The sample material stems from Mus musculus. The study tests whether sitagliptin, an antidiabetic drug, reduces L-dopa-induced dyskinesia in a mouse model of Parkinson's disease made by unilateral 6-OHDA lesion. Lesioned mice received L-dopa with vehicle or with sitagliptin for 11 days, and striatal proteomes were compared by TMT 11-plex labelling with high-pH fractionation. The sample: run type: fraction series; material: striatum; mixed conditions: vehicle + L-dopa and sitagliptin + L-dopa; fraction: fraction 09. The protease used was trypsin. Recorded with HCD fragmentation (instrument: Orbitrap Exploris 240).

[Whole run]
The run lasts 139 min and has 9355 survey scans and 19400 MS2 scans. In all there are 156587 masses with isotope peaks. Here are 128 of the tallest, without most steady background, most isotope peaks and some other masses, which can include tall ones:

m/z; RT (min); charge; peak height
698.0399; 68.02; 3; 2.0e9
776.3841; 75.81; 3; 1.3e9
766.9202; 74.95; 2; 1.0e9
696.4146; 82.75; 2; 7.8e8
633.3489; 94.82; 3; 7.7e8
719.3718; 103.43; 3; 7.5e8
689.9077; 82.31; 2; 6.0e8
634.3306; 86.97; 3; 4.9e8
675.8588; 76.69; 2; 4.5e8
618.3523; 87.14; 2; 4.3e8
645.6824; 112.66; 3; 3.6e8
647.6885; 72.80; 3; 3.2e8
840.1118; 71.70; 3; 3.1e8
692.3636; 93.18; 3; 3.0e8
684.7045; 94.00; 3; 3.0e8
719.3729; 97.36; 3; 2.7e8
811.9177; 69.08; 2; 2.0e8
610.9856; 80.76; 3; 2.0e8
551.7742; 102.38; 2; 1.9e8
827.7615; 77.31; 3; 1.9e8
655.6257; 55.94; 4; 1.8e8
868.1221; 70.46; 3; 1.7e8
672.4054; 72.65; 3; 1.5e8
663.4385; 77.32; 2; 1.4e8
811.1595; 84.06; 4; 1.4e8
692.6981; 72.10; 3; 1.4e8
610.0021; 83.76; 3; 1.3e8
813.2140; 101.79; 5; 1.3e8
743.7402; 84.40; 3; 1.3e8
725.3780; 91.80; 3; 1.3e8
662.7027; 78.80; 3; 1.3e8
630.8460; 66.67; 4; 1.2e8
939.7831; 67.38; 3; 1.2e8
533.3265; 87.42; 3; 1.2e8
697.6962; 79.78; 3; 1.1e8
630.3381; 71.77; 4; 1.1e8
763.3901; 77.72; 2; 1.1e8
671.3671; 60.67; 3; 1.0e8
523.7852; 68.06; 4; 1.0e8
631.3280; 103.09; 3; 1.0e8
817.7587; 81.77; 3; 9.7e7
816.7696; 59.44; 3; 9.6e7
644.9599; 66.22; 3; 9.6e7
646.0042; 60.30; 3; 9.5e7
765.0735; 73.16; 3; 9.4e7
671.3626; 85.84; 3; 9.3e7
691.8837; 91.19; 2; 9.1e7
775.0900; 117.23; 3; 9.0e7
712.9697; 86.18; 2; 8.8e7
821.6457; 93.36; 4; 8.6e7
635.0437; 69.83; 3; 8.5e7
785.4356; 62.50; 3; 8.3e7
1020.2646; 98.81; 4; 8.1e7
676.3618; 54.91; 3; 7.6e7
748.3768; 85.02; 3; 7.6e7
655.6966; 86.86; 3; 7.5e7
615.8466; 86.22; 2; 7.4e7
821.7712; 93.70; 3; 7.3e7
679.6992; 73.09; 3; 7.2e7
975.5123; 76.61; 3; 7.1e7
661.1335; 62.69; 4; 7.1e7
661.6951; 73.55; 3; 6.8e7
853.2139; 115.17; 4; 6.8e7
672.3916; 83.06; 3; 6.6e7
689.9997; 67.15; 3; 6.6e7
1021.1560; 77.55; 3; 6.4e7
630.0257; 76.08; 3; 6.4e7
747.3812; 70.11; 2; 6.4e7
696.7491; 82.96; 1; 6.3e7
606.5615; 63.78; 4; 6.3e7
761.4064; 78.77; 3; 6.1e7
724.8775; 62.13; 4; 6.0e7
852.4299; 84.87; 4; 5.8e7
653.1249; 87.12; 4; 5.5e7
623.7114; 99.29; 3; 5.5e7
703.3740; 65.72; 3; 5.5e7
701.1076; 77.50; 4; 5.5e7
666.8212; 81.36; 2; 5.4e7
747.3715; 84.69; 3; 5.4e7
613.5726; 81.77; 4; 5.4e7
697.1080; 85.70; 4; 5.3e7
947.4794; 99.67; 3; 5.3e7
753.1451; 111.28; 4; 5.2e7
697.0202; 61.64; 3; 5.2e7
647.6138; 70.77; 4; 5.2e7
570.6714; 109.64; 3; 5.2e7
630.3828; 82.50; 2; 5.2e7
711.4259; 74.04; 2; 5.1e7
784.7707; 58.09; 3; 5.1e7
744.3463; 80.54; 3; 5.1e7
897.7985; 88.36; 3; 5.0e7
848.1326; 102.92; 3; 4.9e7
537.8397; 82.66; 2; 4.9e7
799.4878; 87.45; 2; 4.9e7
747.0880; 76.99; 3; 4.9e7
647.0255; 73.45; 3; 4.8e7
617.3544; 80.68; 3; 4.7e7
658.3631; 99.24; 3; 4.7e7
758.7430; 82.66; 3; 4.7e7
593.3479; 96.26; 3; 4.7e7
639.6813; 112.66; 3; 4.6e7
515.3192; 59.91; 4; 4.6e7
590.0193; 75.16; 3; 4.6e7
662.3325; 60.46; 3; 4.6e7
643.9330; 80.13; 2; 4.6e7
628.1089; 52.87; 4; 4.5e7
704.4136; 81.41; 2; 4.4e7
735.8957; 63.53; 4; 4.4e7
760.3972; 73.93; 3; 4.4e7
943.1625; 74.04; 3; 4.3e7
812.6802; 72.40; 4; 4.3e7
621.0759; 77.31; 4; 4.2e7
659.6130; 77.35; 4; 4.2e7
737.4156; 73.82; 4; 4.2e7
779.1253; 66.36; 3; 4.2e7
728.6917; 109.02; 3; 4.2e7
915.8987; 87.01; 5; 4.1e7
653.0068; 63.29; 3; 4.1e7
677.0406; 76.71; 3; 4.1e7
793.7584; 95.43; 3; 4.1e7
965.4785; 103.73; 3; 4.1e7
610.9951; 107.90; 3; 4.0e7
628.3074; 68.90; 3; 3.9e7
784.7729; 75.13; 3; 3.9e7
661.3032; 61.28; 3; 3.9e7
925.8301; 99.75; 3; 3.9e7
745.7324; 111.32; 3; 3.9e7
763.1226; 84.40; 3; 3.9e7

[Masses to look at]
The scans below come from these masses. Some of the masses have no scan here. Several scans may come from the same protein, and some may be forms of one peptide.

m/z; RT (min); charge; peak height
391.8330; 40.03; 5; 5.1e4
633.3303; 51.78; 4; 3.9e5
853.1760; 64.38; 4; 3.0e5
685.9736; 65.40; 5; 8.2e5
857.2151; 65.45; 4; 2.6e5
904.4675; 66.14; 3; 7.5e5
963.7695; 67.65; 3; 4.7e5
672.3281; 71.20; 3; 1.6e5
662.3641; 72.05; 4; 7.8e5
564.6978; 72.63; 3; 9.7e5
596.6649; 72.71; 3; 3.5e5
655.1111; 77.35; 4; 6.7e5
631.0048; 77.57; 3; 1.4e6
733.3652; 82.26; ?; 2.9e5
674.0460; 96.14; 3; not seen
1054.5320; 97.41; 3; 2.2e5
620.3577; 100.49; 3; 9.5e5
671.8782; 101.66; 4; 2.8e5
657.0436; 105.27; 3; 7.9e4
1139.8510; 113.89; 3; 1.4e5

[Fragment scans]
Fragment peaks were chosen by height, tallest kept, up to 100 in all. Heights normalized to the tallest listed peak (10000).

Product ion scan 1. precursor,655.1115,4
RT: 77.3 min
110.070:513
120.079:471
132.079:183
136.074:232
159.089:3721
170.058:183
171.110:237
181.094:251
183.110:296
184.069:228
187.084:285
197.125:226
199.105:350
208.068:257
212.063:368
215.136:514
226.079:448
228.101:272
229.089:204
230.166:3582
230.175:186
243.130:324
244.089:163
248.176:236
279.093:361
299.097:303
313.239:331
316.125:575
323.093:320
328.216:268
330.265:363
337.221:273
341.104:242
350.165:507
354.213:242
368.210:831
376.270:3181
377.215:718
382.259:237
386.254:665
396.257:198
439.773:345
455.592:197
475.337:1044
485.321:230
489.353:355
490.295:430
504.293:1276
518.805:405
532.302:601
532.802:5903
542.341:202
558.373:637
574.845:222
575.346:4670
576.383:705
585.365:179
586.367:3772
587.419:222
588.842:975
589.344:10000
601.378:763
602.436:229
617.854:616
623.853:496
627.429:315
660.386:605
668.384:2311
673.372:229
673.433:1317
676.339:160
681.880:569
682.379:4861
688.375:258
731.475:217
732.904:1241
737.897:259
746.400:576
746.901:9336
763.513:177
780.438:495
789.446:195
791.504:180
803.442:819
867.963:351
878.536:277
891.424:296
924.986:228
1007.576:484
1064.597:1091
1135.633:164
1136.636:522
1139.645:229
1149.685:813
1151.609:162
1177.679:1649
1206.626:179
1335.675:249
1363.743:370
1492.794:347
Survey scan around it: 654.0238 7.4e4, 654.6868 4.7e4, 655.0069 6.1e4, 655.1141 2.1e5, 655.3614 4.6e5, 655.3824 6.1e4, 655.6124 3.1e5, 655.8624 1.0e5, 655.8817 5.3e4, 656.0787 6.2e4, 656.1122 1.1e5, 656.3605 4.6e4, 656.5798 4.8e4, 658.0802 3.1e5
Explained peaks: -
Top candidate: no confident match

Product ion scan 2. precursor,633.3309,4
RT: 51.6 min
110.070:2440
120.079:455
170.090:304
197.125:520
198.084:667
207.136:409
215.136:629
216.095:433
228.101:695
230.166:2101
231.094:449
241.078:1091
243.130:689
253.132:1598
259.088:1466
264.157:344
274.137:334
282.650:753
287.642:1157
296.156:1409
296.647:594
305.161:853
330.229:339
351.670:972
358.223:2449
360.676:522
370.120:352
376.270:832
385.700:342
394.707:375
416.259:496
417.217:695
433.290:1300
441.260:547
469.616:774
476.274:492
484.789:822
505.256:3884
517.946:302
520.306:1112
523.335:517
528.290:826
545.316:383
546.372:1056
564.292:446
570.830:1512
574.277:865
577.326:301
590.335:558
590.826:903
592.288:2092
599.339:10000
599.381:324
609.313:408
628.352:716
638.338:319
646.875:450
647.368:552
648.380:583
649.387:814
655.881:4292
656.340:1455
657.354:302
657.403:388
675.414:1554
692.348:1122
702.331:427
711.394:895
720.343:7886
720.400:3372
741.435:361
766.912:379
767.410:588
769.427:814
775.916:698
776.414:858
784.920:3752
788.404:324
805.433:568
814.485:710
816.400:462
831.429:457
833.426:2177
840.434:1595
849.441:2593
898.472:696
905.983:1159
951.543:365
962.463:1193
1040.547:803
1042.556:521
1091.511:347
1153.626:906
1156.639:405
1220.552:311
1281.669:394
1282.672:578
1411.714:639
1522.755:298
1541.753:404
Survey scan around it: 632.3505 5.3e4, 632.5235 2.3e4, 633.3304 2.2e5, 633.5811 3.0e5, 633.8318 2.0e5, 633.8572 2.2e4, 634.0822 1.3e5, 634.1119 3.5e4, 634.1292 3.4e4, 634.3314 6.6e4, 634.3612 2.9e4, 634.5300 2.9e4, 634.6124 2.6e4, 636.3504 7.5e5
Explained peaks: imm. H 110.07 | int. SQ-H2O 198.08 | int. LE-CO 215.14 | int. SQ 216.10 | whole tag 230.17 | int. EE-CO 231.09 | int. EE-H2O 241.08 | int. LE 243.13 | int. EE 259.09 | a(1) 330.23 | b(1) 358.22 | y(1) 376.27 | y(5)++ 416.26 | y(2) 433.29 | b(2)-CH4SO 441.26 | y(6)-NH3++ 476.27 | y(6)++ 484.79 | b(2) 505.26 | y(7)++ 520.31 | b(3)-CH4SO 528.29 | y(3) 546.37 | a(3) 564.29 | y(8)++ 570.83 | b(3)-H2O 574.28 | y(9)-H2O++ 590.34 | y(9)-NH3++ 590.83 | b(3) 592.29 | y(9)++ 599.34 | y(10)-H2O++ 646.88 | y(10)-NH3++ 647.37 | y(10)++ 655.88 | y(4)-H2O 657.40 | y(4) 675.41 | a(4) 692.35 | b(4)-H2O 702.33 | y(11)-H2O++ 711.39 | b(4) 720.34 | y(11)++ 720.40 | b(5)-CH4SO 769.43 | y(12)-H2O++ 775.92 | y(12)-NH3++ 776.41 | y(12)++ 784.92 | a(5) 805.43 | y(5)-NH3 814.49 | b(5)-NH3 816.40 | b(5) 833.43 | y(13)-H2O++ 840.43 | y(13)++ 849.44 | b(6)-CH4SO 898.47 | y(14)++ 905.98 | y(6)-NH3 951.54 | b(6) 962.46 | b(7) 1091.51 | b(8) 1220.55
Top candidate: [TMT6plex]-QM[Oxidation]SQLEEELGTAHRELGK[TMT6plex] - near certain
Source protein: Liprin-alpha-3 (Ppfia3, P60469)

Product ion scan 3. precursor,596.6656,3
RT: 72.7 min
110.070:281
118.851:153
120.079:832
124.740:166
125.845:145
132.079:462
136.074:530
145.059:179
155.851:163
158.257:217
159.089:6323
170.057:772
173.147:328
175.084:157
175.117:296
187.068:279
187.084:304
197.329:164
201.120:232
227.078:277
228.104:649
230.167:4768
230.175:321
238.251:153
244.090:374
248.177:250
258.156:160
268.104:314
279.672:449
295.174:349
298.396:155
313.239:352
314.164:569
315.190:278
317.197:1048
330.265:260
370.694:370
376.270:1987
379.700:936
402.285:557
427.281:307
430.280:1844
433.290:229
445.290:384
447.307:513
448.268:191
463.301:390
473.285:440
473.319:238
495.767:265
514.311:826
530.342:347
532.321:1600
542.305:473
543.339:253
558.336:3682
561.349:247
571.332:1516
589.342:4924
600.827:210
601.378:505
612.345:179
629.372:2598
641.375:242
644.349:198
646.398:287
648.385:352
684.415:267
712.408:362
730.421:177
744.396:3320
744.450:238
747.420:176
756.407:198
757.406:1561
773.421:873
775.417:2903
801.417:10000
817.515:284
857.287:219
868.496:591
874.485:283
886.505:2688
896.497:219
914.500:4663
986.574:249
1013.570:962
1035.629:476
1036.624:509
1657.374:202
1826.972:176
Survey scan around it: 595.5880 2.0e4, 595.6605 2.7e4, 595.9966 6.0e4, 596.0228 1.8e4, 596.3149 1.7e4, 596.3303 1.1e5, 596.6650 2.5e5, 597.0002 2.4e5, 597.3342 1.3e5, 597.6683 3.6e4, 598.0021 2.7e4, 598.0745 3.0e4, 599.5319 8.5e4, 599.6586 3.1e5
Explained peaks: imm. W 159.09 | int. AD 187.07 | whole tag 230.17 | int. ADG 244.09 | y(4)++ 295.17 | b(1) 317.20 | y(1) 376.27 | y(5)-NH3++ 379.70 | a(2) 402.29 | b(2) 430.28 | y(2)-H2O 445.29 | y(2) 463.30 | y(3)-H2O 514.31 | a(3) 530.34 | y(3) 532.32 | b(3) 558.34 | y(4)-H2O 571.33 | y(4) 589.34 | a(4) 601.38 | b(4)-NH3 612.35 | b(4) 629.37 | b(5) 744.40 | y(5)-H2O 757.41 | a(6) 773.42 | y(5) 775.42 | b(6) 801.42 | y(6) 874.49 | a(7) 886.51 | b(7)-H2O 896.50 | b(7) 914.50 | b(8) 1013.57
Top candidate: [TMT6plex]-SIQADGLVWGS[Dehydrated]SK[TMT6plex] - toss-up; or [TMT6plex]-SIQADGLVWGSS[Dehydrated]K[TMT6plex] - toss-up
The site of the modification is ambiguous.
Source protein: Elongation factor 1-beta (Eef1b, O70251)

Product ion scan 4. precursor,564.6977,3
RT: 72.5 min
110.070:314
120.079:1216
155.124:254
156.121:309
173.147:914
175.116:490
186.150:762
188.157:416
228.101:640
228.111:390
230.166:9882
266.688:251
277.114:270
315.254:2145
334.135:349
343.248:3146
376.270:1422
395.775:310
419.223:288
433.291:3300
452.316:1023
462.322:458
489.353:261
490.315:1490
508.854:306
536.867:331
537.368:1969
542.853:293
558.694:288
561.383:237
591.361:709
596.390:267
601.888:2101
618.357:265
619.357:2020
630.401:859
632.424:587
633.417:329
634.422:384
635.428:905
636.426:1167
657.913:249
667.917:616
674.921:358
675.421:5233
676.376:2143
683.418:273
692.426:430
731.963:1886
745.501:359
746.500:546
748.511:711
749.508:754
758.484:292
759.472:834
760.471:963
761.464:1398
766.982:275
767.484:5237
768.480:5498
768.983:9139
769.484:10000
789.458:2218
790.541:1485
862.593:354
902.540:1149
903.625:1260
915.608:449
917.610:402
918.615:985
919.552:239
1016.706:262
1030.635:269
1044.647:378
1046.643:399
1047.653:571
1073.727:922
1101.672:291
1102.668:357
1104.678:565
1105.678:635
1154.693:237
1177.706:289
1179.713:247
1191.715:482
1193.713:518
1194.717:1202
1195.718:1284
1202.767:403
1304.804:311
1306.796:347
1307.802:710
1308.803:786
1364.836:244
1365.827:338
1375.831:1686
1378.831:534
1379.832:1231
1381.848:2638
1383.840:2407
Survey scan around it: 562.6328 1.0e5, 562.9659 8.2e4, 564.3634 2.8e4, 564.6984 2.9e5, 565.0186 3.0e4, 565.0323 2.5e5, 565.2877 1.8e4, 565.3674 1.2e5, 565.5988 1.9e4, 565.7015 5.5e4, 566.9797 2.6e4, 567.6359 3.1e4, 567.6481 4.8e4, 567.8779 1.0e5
Explained peaks: imm. F 120.08 | whole tag 230.17 | a(1) 315.25 | int. FEG 334.14 | b(1) 343.25 | y(1) 376.27 | y(3)++ 395.78 | y(2) 433.29 | y(4)++ 452.32 | a(2) 462.32 | b(2) 490.32 | y(5)++ 508.85 | y(6)++ 537.37 | precursor-H2O+++ 558.69 | a(3) 591.36 | y(7)++ 601.89 | b(3) 619.36 | b(7)++ 630.40 | y(8)++ 675.42 | b(4) 676.38 | a(5) 761.46 | b(5) 789.46 | y(3) 790.54 | b(6) 902.54 | y(4) 903.63 | y(5) 1016.71 | y(6) 1073.73 | y(7) 1202.77
Top candidate: [TMT6plex]-LFEGIIK[TMT6plex]GK[TMT6plex] - near certain
Source protein: Peripheral plasma membrane protein CASK (Cask, O70589)

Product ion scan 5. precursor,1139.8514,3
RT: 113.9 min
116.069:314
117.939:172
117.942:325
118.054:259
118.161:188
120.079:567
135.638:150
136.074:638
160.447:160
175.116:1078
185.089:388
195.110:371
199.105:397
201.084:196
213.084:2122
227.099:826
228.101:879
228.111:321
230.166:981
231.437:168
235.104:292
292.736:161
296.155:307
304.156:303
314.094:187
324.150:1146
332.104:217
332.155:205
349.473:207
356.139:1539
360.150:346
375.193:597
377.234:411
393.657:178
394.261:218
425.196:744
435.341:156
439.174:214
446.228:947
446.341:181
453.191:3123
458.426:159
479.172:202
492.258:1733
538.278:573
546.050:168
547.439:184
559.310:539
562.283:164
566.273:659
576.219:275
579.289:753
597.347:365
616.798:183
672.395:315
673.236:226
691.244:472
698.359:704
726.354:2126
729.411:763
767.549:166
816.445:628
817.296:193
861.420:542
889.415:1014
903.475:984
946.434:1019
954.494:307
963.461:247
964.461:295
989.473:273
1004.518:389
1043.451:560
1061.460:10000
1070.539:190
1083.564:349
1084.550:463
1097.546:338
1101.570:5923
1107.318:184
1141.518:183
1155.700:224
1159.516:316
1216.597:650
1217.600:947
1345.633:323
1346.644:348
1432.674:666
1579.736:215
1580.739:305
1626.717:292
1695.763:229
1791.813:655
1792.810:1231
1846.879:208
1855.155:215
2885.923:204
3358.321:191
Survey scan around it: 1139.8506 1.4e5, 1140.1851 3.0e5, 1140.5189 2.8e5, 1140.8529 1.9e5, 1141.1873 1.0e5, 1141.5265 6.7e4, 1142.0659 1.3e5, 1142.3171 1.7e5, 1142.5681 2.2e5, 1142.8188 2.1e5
Explained peaks: imm. F 120.08 | imm. Y 136.07 | y(1) 175.12 | int. DP-CO 185.09 | int. PP 195.11 | int. PT 199.11 | int. AE 201.08 | int. DP 213.08 | int. PE 227.10 | whole tag 230.17 | int. SF 235.10 | y(2) 304.16 | int. SED-H2O 314.09 | int. PPE 324.15 | int. SED 332.10 | int. PEE 356.14 | int. PDF 360.15 | y(3) 375.19 | b(1) 377.23 | int. DPPE 439.17 | y(4) 446.23 | int. PPEE 453.19 | int. DFSE 479.17 | b(2) 492.26 | y(5) 559.31 | int. PPEEL 566.27 | int. PDFSE 576.22 | b(3) 579.29 | y(6) 672.40 | int. PDFSED 691.24 | a(4) 698.36 | b(4) 726.35 | y(7) 729.41 | y(8) 816.45 | a(5) 861.42 | b(5) 889.42 | y(9) 903.48 | b(6) 946.43 | y(10) 1004.52 | b(7)-H2O 1043.45 | b(7) 1061.46 | y(11)-H2O 1083.56 | y(11)-NH3 1084.55 | y(11) 1101.57 | y(12) 1216.60 | y(12) isotope 1217.60 | y(13) 1345.63 | y(13) isotope 1346.64 | y(14) 1432.67 | y(15) 1579.74 | y(15) isotope 1580.74 | b(12) 1626.72 | y(17) 1791.81 | y(17) isotope 1792.81
Top candidate: [TMT6plex]-FN[Deamidated]SFYGDPPEELPDFSEDPTSSGLLAAER - near certain
Source protein: Peripheral plasma membrane protein CASK (Cask, O70589)

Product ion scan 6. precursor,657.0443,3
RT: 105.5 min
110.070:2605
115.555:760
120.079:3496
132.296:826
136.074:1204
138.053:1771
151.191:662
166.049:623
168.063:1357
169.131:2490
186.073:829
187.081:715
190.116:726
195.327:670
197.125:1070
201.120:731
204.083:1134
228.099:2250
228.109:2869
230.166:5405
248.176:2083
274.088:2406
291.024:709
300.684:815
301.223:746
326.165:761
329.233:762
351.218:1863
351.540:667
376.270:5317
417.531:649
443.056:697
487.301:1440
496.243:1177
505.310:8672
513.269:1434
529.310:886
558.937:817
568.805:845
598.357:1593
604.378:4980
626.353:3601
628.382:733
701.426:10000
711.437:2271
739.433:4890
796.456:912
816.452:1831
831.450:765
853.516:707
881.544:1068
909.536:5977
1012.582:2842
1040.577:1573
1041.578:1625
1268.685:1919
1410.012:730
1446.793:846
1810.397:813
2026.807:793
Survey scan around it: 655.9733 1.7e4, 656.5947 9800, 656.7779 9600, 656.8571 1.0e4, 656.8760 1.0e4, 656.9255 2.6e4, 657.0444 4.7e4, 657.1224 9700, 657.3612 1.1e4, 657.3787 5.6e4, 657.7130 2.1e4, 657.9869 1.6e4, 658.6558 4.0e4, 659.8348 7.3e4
Explained peaks: int. PV-CO 169.13 | int. PV 197.13 | whole tag 230.17 | int. LDP 326.17 | y(4)++ 351.22 | y(1) 376.27 | y(2)-H2O 487.30 | b(5)-NH3 496.24 | y(2) 505.31 | b(5) 513.27 | a(6) 598.36 | y(3) 604.38 | b(6) 626.35 | y(4) 701.43 | a(7) 711.44 | b(7) 739.43 | y(5) 816.45 | a(9) 881.54 | b(9) 909.54 | a(10) 1012.58 | b(10) 1040.58 | b(10) isotope 1041.58 | b(12) 1268.69 | b(14)-H2O 1446.79
Top candidate: GRDLAILLGMLDPVEK[TMT6plex] - near certain
Source protein: Peroxiredoxin-6 (Prdx6, O08709)

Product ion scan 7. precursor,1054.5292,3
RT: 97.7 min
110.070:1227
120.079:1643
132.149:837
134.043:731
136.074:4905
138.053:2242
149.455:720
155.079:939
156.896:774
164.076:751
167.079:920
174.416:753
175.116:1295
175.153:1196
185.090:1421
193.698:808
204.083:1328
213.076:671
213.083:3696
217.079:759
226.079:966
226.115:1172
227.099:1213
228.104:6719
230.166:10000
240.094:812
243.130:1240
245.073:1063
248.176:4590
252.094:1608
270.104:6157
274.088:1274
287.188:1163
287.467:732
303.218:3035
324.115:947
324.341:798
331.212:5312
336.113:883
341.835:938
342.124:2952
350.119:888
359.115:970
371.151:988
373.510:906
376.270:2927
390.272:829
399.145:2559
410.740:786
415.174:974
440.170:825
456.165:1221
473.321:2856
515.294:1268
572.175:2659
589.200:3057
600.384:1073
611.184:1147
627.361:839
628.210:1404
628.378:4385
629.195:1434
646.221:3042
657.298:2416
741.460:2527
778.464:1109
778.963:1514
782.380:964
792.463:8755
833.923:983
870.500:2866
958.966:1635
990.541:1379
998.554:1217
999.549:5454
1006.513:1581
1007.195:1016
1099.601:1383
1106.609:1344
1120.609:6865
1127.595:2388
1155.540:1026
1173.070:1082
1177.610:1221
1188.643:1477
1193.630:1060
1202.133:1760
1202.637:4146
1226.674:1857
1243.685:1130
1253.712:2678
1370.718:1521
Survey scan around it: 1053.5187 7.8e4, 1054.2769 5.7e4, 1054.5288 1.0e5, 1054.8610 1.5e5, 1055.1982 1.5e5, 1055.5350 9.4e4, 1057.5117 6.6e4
Explained peaks: y(1) 134.04 | imm. Y 136.07 | whole tag 230.17 | int. GPD 270.10 | a(1) 303.22 | int. PDE-H2O 324.12 | b(1) 331.21 | int. PDE 342.12 | y(3)-H2O 359.12 | int. GPDE 399.15 | int. PSTE 415.17 | int. PDEN 456.17 | b(3) 515.29 | y(5)-NH3 572.18 | y(5) 589.20 | a(4) 600.38 | y(6)-H2O 628.21 | b(4) 628.38 | y(6)-NH3 629.20 | y(6) 646.22 | int. PSTELE 657.30 | b(5) 741.46 | b(10)++ 792.46 | b(6) 870.50 | b(14)-H2O++ 990.54 | b(7) 998.55 | b(14)++ 999.55 | a(8) 1099.60 | b(16)++ 1120.61 | b(8) 1127.60 | b(17)-NH3++ 1193.63 | b(17)++ 1202.13 | b(17)++ isotope 1202.64 | b(9) 1226.67
Top candidate: [TMT6plex]-TPSLLEQEVK[TMT6plex]PSTELEYLGPDEND - near certain
Source protein: Solute carrier family 2, facilitated glucose transporter member 4 (Slc2a4, P14142)

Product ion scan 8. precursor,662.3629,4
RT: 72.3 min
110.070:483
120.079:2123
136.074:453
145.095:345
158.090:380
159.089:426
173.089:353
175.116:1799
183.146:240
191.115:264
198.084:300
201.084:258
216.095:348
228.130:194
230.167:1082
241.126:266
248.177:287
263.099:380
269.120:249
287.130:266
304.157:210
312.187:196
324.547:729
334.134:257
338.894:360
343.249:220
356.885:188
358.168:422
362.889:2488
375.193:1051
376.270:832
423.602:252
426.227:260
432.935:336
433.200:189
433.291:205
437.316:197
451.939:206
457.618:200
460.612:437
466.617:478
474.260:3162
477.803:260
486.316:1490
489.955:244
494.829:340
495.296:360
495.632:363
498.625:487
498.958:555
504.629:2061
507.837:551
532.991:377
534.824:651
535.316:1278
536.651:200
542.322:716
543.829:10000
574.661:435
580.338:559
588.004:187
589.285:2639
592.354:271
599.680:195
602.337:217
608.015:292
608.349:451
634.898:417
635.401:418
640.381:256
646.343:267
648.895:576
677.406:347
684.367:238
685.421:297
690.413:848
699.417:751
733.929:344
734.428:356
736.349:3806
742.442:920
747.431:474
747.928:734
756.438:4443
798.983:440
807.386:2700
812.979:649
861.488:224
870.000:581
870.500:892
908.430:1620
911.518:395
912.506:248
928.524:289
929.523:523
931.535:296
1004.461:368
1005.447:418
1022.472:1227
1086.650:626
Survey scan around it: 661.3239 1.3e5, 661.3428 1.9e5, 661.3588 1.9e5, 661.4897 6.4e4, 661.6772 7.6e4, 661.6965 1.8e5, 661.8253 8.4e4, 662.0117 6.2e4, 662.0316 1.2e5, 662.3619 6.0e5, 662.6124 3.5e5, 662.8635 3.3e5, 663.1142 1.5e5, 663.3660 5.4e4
Explained peaks: imm. F 120.08 | int. TA-CO 145.10 | y(1)-NH3 158.09 | int. TA 173.09 | y(1) 175.12 | int. TN-H2O 198.08 | int. AE 201.08 | int. TN 216.10 | int. NL 228.13 | whole tag 230.17 | int. FD 263.10 | y(2)-NH3 287.13 | y(2) 304.16 | int. PLT 312.19 | b(4)+++ 324.55 | int. AFD 334.13 | b(1) 343.25 | y(3)-NH3 358.17 | b(5)+++ 362.89 | y(3) 375.19 | int. PLTN 426.23 | b(7)+++ 432.94 | int. AFDV 433.20 | b(8)+++ 466.62 | y(4) 474.26 | b(4)-NH3++ 477.80 | b(4)++ 486.32 | b(9)+++ 504.63 | b(5)-H2O++ 534.82 | b(5)-NH3++ 535.32 | b(10)+++ 542.32 | b(5)++ 543.83 | b(11)+++ 580.34 | y(5) 589.29 | b(6)++ 592.35 | b(7)-NH3++ 640.38 | b(7)++ 648.90 | b(8)-H2O++ 690.41 | b(8)++ 699.42 | y(6) 736.35 | b(9)-H2O++ 747.43 | b(9)-NH3++ 747.93 | b(9)++ 756.44 | y(7) 807.39 | b(10)++ 812.98 | b(11)-NH3++ 861.49 | b(11)++ 870.00 | b(11)++ isotope 870.50 | y(8) 908.43 | b(12)-H2O++ 911.52 | y(9)-H2O 1004.46 | y(9)-NH3 1005.45 | y(9) 1022.47 | b(5) 1086.65
Top candidate: [TMT6plex]-LRK[TMT6plex]DDPLTNLNTAFDVAER - near certain
Source protein: Alpha-actinin-1 (Actn1, Q7TPR4)

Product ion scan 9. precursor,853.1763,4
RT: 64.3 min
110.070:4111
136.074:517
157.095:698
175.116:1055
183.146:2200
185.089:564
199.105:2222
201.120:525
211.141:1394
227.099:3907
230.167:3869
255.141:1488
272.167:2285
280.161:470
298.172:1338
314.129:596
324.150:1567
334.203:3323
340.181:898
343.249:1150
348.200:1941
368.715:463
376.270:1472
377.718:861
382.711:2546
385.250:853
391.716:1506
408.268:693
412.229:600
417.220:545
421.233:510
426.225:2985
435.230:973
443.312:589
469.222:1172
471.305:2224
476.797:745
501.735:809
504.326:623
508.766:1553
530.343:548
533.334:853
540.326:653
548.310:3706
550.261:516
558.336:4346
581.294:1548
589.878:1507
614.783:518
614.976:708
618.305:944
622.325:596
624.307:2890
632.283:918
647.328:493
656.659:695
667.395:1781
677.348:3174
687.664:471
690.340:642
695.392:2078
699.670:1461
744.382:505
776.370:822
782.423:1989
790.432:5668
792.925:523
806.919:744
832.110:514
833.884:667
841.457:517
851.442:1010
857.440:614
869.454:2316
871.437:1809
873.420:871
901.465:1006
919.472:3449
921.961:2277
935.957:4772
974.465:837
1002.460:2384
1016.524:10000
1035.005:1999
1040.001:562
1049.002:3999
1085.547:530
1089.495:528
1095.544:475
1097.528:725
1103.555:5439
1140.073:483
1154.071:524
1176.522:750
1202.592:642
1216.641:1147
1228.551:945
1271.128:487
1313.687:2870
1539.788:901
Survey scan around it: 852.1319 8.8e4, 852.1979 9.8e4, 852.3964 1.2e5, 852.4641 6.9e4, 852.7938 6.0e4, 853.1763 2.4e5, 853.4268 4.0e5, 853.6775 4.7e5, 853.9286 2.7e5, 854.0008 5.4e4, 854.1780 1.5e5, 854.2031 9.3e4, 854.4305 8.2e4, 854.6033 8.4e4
Explained peaks: imm. H 110.07 | imm. Y 136.07 | int. SP-CO 157.10 | y(1) 175.12 | int. PL-CO 183.15 | int. SP 185.09 | int. PE-CO 199.11 | int. LS 201.12 | int. PL 211.14 | int. PE 227.10 | whole tag 230.17 | y(2)-NH3 255.14 | y(2) 272.17 | int. PLS-H2O 280.16 | int. PLS 298.17 | int. SPE 314.13 | int. PEP 324.15 | int. EPL 340.18 | b(1) 343.25 | b(4)++ 348.20 | b(5)-H2O++ 382.71 | y(3) 385.25 | b(5)++ 391.72 | b(6)-H2O++ 426.23 | b(6)++ 435.23 | a(2) 443.31 | int. PELE 469.22 | b(2) 471.31 | y(8)++ 508.77 | a(3) 530.34 | b(3)-H2O 540.33 | y(4) 548.31 | b(3) 558.34 | b(11)+++ 581.29 | b(12)+++ 624.31 | int. PELEY 632.28 | int. EC[Carbamidomethyl]K[TMT6plex] 647.33 | b(13)+++ 656.66 | a(4) 667.40 | y(5) 677.35 | b(4) 695.39 | b(14)+++ 699.67 | int. PEC[Carbamidomethyl]K[TMT6plex] 744.38 | int. EC[Carbamidomethyl]K[TMT6plex]E 776.37 | b(5) 782.42 | y(6) 790.43 | b(10)++ 806.92 | a(6) 841.46 | b(6)-H2O 851.44 | b(6) 869.45 | b(11)++ 871.44 | int. PEC[Carbamidomethyl]K[TMT6plex]E 873.42 | y(7)-H2O 901.47 | y(7) 919.47 | b(12)++ 935.96 | int. PEC[Carbamidomethyl]K[TMT6plex]EE 1002.46 | y(8) 1016.52 | b(14)-H2O++ 1040.00 | b(14)++ 1049.00 | y(9)-H2O 1085.55 | b(8) 1095.54 | b(15)++ 1097.53 | y(9) 1103.56 | b(16)++ 1154.07 | y(10) 1216.64 | y(19)++ 1271.13 | y(11) 1313.69 | y(13) 1539.79
Top candidate: [TMT6plex]-LQSHSSPEC[Carbamidomethyl]K[TMT6plex]EEPEPLSPELEYIPR - near certain
Source protein: Probable thioesterase PNKD (Pnkd, Q69ZP3)

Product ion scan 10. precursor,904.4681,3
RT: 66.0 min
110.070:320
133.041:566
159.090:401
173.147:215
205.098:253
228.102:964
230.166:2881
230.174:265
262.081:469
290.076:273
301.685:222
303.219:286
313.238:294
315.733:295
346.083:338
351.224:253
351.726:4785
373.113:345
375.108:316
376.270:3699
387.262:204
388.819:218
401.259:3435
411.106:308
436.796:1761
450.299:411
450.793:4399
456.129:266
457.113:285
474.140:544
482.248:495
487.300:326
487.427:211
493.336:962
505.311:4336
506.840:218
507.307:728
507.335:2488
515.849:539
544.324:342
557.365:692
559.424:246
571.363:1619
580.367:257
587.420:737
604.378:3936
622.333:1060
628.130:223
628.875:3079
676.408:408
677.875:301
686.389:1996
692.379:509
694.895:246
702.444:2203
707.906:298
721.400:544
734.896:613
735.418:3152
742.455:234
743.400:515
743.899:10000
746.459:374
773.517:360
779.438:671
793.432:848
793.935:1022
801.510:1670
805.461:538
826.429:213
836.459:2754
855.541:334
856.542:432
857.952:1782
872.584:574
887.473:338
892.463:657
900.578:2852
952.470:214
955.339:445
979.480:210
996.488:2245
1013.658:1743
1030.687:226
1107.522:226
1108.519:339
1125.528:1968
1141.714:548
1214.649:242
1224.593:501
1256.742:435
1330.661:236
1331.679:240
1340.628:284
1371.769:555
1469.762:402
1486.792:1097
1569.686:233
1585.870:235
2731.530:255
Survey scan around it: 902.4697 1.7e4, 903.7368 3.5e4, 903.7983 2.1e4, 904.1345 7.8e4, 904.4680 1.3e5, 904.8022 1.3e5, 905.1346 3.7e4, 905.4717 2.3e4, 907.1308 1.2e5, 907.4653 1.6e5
Explained peaks: imm. C(cam) 133.04 | whole tag 230.17 | int. C[Carbamidomethyl]T 262.08 | int. EC[Carbamidomethyl] 290.08 | int. DDD 346.08 | b(2)++ 351.73 | y(1) 376.27 | b(3)++ 401.26 | b(4)++ 450.79 | int. QDDD 474.14 | y(2)-H2O 487.30 | y(2) 505.31 | b(5)++ 507.34 | a(1) 559.42 | b(6)++ 571.36 | b(1) 587.42 | y(3) 604.38 | b(7)++ 628.88 | b(8)-NH3++ 677.88 | b(8)++ 686.39 | b(2) 702.44 | b(9)-H2O++ 734.90 | y(4) 735.42 | b(9)++ 743.90 | a(3) 773.52 | b(10)++ 793.43 | b(10)++ isotope 793.94 | b(3) 801.51 | y(5) 836.46 | b(11)++ 857.95 | a(4) 872.58 | b(4) 900.58 | y(6) 996.49 | b(5) 1013.66 | y(7)-H2O 1107.52 | y(7)-H2O isotope 1108.52 | y(7) 1125.53 | b(6) 1141.71 | y(8) 1224.59 | b(7) 1256.74 | b(8) 1371.77 | b(9)-NH3 1469.76 | b(9) 1486.79 | y(11) 1569.69 | b(10) 1585.87
Top candidate: [TMT6plex]-K[TMT6plex]DVVIQDDDVEC[Carbamidomethyl]TMVEK[TMT6plex] with an M+1 precursor - very likely
Source protein: Protein kinase C beta type (Prkcb, P68404) (or a close relative)

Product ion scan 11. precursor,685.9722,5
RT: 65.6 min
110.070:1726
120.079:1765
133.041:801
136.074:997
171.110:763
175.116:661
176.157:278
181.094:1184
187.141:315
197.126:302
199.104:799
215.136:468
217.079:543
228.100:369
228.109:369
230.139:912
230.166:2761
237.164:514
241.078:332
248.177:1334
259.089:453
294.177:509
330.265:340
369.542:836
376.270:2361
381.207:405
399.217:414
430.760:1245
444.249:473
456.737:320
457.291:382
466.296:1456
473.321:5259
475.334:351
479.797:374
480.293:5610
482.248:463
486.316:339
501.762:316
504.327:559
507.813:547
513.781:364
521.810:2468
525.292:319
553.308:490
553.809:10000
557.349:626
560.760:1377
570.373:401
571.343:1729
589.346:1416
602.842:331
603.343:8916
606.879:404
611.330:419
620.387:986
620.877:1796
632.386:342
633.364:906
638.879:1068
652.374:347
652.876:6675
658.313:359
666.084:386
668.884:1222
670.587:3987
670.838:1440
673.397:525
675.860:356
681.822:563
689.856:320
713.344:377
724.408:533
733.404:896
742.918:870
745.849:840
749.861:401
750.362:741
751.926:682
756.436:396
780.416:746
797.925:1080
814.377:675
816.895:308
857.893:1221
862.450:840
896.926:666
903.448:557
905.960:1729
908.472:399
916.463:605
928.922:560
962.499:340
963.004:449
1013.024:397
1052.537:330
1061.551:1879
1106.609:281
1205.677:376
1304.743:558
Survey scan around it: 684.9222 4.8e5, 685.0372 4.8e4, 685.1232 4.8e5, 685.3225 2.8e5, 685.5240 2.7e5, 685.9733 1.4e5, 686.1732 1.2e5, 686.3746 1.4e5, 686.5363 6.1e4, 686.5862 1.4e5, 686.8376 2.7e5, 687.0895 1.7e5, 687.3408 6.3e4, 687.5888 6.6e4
Explained peaks: imm. F 120.08 | imm. C(cam) 133.04 | int. PT-CO 171.11 | int. PT-H2O 181.09 | int. TL-CO 187.14 | int. VP 197.13 | int. PT 199.10 | int. TL 215.14 | int. ES 217.08 | whole tag 230.17 | y(2)++ 237.16 | int. EE-H2O 241.08 | int. EE 259.09 | y(1) 376.27 | int. PTLS 399.22 | b(4)++ 430.76 | y(2) 473.32 | b(5)++ 480.29 | int. K[TMT6plex]Q 486.32 | b(6)++ 553.81 | int. AK[TMT6plex]Q 557.35 | b(7)++ 603.34 | y(3) 620.39 | y(6)++ 633.36 | b(8)++ 652.88 | y(7)++ 668.88 | y(8)++ 733.40 | b(10)-H2O++ 742.92 | b(10)++ 751.93 | y(4) 780.42 | y(9)++ 797.93 | y(10)++ 862.45 | y(11)++ 905.96 | y(5) 908.47 | y(12)++ 962.50 | y(12)++ isotope 963.00 | y(13)++ 1013.02 | y(14)-H2O++ 1052.54 | y(14)++ 1061.55 | b(6) 1106.61 | b(7) 1205.68 | b(8) 1304.74
Top candidate: [TMT6plex]-K[TMT6plex]GESVM[Oxidation]VVPTLSEEEAK[TMT6plex]QC[Carbamidomethyl]FPK[TMT6plex] - near certain
Source protein: Peroxiredoxin-6 (Prdx6, O08709)

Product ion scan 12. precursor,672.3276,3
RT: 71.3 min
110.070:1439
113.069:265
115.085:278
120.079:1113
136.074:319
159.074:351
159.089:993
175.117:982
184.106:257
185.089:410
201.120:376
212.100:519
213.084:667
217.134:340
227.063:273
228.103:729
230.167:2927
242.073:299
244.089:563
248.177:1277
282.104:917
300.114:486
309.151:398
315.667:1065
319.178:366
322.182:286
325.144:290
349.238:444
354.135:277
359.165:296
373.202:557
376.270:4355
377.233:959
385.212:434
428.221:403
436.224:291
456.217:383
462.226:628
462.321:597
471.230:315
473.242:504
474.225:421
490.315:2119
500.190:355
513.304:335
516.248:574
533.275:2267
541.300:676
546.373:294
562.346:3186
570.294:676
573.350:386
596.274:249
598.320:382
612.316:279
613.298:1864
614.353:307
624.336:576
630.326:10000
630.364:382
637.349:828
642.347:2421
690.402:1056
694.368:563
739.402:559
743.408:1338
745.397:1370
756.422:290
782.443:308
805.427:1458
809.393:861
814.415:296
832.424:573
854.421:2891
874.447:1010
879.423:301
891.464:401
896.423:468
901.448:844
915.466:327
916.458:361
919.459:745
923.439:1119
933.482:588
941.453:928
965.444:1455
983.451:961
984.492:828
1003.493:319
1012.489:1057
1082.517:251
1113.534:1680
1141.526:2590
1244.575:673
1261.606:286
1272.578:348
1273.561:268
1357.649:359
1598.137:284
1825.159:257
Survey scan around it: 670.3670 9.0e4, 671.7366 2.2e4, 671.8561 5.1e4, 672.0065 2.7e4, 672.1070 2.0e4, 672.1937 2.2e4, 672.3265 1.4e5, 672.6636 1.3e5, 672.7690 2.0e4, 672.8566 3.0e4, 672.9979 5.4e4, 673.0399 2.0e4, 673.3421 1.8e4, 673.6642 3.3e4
Explained peaks: imm. F 120.08 | int. SA 159.07 | y(1) 175.12 | b(3)-H2O++ 184.11 | int. PD-CO 185.09 | a(2) 201.12 | int. PN 212.10 | int. PD 213.08 | int. PDS-H2O 282.10 | int. PDS 300.11 | int. PPN 309.15 | y(5)++ 315.67 | y(2) 322.18 | int. PNF 359.17 | b(3) 385.21 | y(3) 436.22 | int. PPNF 456.22 | b(9)-H2O++ 462.23 | b(9)++ 471.23 | int. PDSAE 500.19 | a(5) 513.30 | y(4)-NH3 516.25 | y(4) 533.28 | b(5) 541.30 | y(5)-NH3 613.30 | a(6) 614.35 | b(6)-H2O 624.34 | y(5) 630.33 | b(6) 642.35 | b(7) 739.40 | y(6) 743.41 | b(8) 854.42 | y(7) 874.45 | b(9)-H2O 923.44 | b(9) 941.45 | a(10) 984.49 | y(8) 1003.49 | b(10) 1012.49 | a(11) 1113.53 | b(11) 1141.53 | a(12) 1244.58 | b(12) 1272.58
Top candidate: DLRGVTPDSAEMLPPNFR - near certain
Source protein: Liprin-alpha-3 (Ppfia3, P60469)

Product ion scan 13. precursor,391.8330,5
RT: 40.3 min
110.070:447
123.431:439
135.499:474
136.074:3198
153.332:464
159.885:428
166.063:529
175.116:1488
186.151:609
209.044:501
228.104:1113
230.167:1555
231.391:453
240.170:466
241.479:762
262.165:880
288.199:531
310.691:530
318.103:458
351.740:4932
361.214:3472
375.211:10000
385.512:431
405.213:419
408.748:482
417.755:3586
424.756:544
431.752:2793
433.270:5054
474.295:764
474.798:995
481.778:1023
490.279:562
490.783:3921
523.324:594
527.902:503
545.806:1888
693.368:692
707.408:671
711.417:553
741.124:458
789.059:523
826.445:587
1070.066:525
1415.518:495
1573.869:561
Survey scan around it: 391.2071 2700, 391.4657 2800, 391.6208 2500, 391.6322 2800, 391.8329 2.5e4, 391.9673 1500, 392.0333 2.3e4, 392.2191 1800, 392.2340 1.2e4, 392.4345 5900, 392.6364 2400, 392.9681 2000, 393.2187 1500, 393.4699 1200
Explained peaks: imm. H 110.07 | imm. Y 136.07 | y(1) 175.12 | whole tag 230.17 | b(2)++ 262.17 | y(2) 288.20 | b(3)++ 310.69 | y(4)++ 351.74 | b(4)++ 375.21 | y(5)-NH3++ 424.76 | b(5)++ 431.75 | y(5)++ 433.27 | y(6)-H2O++ 481.78 | y(6)++ 490.78 | b(2) 523.32 | b(7)++ 545.81 | int. DYGK[TMT6plex] 693.37
Top candidate: [TMT6plex]-HRPELIDYGK[TMT6plex]LR - near certain
Source protein: Alpha-actinin-1 (Actn1, Q7TPR4)

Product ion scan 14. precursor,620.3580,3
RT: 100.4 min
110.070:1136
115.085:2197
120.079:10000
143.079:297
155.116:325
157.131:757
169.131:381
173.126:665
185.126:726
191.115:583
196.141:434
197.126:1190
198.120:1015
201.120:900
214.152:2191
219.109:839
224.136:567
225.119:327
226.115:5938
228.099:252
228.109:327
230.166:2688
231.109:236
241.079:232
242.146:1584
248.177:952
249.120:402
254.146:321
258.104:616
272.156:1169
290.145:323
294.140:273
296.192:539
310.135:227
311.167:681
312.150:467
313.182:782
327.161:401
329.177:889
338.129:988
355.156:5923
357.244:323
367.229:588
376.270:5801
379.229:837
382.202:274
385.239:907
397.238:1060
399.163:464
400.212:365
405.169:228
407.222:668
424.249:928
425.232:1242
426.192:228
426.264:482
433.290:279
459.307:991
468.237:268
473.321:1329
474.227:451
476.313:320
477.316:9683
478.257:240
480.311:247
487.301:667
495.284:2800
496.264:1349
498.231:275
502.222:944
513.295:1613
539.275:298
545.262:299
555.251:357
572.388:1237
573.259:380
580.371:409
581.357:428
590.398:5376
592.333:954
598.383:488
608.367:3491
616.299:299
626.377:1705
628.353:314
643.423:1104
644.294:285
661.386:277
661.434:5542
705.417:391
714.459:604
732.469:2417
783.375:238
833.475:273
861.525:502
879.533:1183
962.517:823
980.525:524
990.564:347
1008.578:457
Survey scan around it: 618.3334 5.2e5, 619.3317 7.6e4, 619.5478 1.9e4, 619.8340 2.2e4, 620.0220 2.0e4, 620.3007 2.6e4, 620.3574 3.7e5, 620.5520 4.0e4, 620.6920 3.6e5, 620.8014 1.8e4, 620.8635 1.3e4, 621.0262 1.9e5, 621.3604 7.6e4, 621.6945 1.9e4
Explained peaks: int. AA-CO 115.09 | imm. F 120.08 | int. AA 143.08 | int. IA-CO 157.13 | int. LS-CO 173.13 | int. IA 185.13 | int. FA-CO 191.12 | int. PQ-CO 198.12 | int. LS 201.12 | a(2) 214.15 | int. FA 219.11 | b(2)-H2O 224.14 | b(2)-NH3 225.12 | int. PQ 226.12 | whole tag 230.17 | b(2) 242.15 | int. SIA-H2O 254.15 | int. QE 258.10 | int. SIA 272.16 | int. FAA 290.15 | b(3)-H2O 311.17 | b(3)-NH3 312.15 | b(3) 329.18 | int. PQE 355.16 | y(1) 376.27 | int. LSIA 385.24 | int. QEF 405.17 | b(4)-H2O 424.25 | b(4)-NH3 425.23 | y(2)-H2O 459.31 | int. LPQE 468.24 | y(2) 477.32 | b(5)-H2O 495.28 | b(5)-NH3 496.26 | int. PQEF 502.22 | b(5) 513.30 | y(3)-H2O 572.39 | int. PQEFA 573.26 | y(3) 590.40 | a(6) 598.38 | b(6)-H2O 608.37 | b(6) 626.38 | y(4)-H2O 643.42 | int. PQEFAA 644.29 | y(4) 661.43 | b(7)-H2O 705.42 | y(5)-H2O 714.46 | y(5) 732.47 | b(8)-H2O 833.48 | y(6)-H2O 861.53 | y(6) 879.53 | b(9)-H2O 962.52 | b(9) 980.53 | y(7)-H2O 990.56 | y(7) 1008.58
Top candidate: QLSIALPQEFAALTK[TMT6plex] - near certain
Source protein: Liprin-alpha-3 (Ppfia3, P60469)

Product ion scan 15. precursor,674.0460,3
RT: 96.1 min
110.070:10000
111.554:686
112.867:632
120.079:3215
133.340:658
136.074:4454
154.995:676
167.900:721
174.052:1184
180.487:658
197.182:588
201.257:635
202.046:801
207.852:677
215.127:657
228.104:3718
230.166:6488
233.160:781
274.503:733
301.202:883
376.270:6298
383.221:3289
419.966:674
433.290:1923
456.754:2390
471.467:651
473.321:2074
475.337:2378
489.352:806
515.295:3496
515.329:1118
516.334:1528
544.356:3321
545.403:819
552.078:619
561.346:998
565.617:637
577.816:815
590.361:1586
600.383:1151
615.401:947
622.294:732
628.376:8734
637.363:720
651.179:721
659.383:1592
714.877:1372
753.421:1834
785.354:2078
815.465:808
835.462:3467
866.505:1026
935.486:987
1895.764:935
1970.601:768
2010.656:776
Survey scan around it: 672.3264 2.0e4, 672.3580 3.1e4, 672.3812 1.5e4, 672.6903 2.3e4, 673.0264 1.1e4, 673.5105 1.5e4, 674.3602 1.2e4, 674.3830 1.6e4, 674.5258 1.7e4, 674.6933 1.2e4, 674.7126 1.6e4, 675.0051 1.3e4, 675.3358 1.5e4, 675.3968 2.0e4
Explained peaks: imm. H 110.07 | imm. F 120.08 | imm. Y 136.07 | whole tag 230.17 | y(1) 376.27 | b(5)++ 383.22 | b(6)++ 456.75 | y(2) 475.34 | b(3) 515.30 | b(8)++ 577.82 | y(3) 590.36 | a(4) 600.38 | b(4) 628.38 | y(4) 753.42 | y(5) 866.51
Top candidate: [TMT6plex]-EGVIHFLELYDVK[TMT6plex] - near certain
Source protein: tRNA (guanosine(18)-2'-O)-methyltransferase TARBP1 (Tarbp1, E9Q368)

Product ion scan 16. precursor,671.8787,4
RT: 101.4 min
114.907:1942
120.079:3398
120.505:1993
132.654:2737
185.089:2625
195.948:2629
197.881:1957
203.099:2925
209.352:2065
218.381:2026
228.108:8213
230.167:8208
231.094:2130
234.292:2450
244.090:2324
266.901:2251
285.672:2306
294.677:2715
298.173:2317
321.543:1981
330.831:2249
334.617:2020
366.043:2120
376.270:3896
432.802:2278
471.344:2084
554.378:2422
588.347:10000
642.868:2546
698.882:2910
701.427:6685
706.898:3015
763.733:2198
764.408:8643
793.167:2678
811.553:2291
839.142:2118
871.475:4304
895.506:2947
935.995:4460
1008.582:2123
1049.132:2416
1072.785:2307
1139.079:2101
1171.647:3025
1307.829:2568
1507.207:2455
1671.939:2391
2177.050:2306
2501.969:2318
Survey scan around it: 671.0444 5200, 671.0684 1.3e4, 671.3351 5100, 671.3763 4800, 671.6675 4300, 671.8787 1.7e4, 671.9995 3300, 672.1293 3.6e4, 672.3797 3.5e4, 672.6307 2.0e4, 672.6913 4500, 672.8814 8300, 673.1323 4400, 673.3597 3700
Explained peaks: a(2) 203.10 | whole tag 230.17 | b(2) 231.09 | b(3)-H2O++ 285.67 | b(3)++ 294.68 | b(3) 588.35 | y(8)++ 642.87 | b(4) 701.43 | y(9)++ 706.90 | y(10)++ 764.41 | y(12)++ 871.48 | y(5) 895.51 | y(13)++ 936.00 | y(6) 1008.58 | y(7) 1171.65
Top candidate: TEK[TMT6plex]LLETIDQLYLEYAK[TMT6plex]R - near certain
Source protein: Alpha-actinin-1 (Actn1, Q7TPR4)

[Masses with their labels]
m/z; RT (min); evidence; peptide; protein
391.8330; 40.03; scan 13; [TMT6plex]-HRPELIDYGK[TMT6plex]LR; Actn1
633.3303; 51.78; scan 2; [TMT6plex]-QM[Oxidation]SQLEEELGTAHRELGK[TMT6plex]; Ppfia3
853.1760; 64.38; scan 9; [TMT6plex]-LQSHSSPEC[Carbamidomethyl]K[TMT6plex]EEPEPLSPELEYIPR; Pnkd
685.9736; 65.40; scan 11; [TMT6plex]-K[TMT6plex]GESVM[Oxidation]VVPTLSEEEAK[TMT6plex]QC[Carbamidomethyl]FPK[TMT6plex]; Prdx6
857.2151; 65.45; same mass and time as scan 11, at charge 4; [TMT6plex]-K[TMT6plex]GESVM[Oxidation]VVPTLSEEEAK[TMT6plex]QC[Carbamidomethyl]FPK[TMT6plex]; Prdx6
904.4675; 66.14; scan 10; [TMT6plex]-K[TMT6plex]DVVIQDDDVEC[Carbamidomethyl]TMVEK[TMT6plex] with an M+1 precursor; Prkcb (or a close relative)
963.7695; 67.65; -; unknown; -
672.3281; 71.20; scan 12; DLRGVTPDSAEMLPPNFR; Ppfia3
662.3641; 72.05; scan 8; [TMT6plex]-LRK[TMT6plex]DDPLTNLNTAFDVAER; Actn1
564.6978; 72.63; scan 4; [TMT6plex]-LFEGIIK[TMT6plex]GK[TMT6plex]; Cask
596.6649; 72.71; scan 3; [TMT6plex]-SIQADGLVWGS[Dehydrated]SK[TMT6plex] (site uncertain); Eef1b
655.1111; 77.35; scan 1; unknown; -
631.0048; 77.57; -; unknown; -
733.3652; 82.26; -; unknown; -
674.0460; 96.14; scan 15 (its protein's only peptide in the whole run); [TMT6plex]-EGVIHFLELYDVK[TMT6plex]; Tarbp1 (rests on one peptide)
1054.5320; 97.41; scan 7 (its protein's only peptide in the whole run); [TMT6plex]-TPSLLEQEVK[TMT6plex]PSTELEYLGPDEND; Slc2a4 (rests on one peptide)
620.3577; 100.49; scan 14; QLSIALPQEFAALTK[TMT6plex]; Ppfia3
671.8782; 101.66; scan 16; TEK[TMT6plex]LLETIDQLYLEYAK[TMT6plex]R; Actn1
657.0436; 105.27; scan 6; GRDLAILLGMLDPVEK[TMT6plex]; Prdx6
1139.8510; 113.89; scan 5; [TMT6plex]-FN[Deamidated]SFYGDPPEELPDFSEDPTSSGLLAAER; Cask

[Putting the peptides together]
- Scans 2, 12 and 14: 3 peptides of Liprin-alpha-3 (Ppfia3, P60469). These scans cover residues 73-87, 262-279 and 1138-1155 of its 1194 residues.
- Scans 4 and 5: 2 peptides of Peripheral plasma membrane protein CASK (Cask, O70589). These scans cover residues 226-234 and 317-345 of its 926 residues.
- Scans 6 and 11: 2 peptides of Peroxiredoxin-6 (Prdx6, O08709). These scans cover residues 107-122 and 183-204 of its 224 residues.
- Scans 8, 13 and 16: 3 peptides of Alpha-actinin-1 (Actn1, Q7TPR4). These scans cover residues 186-214 and 500-517 of its 892 residues.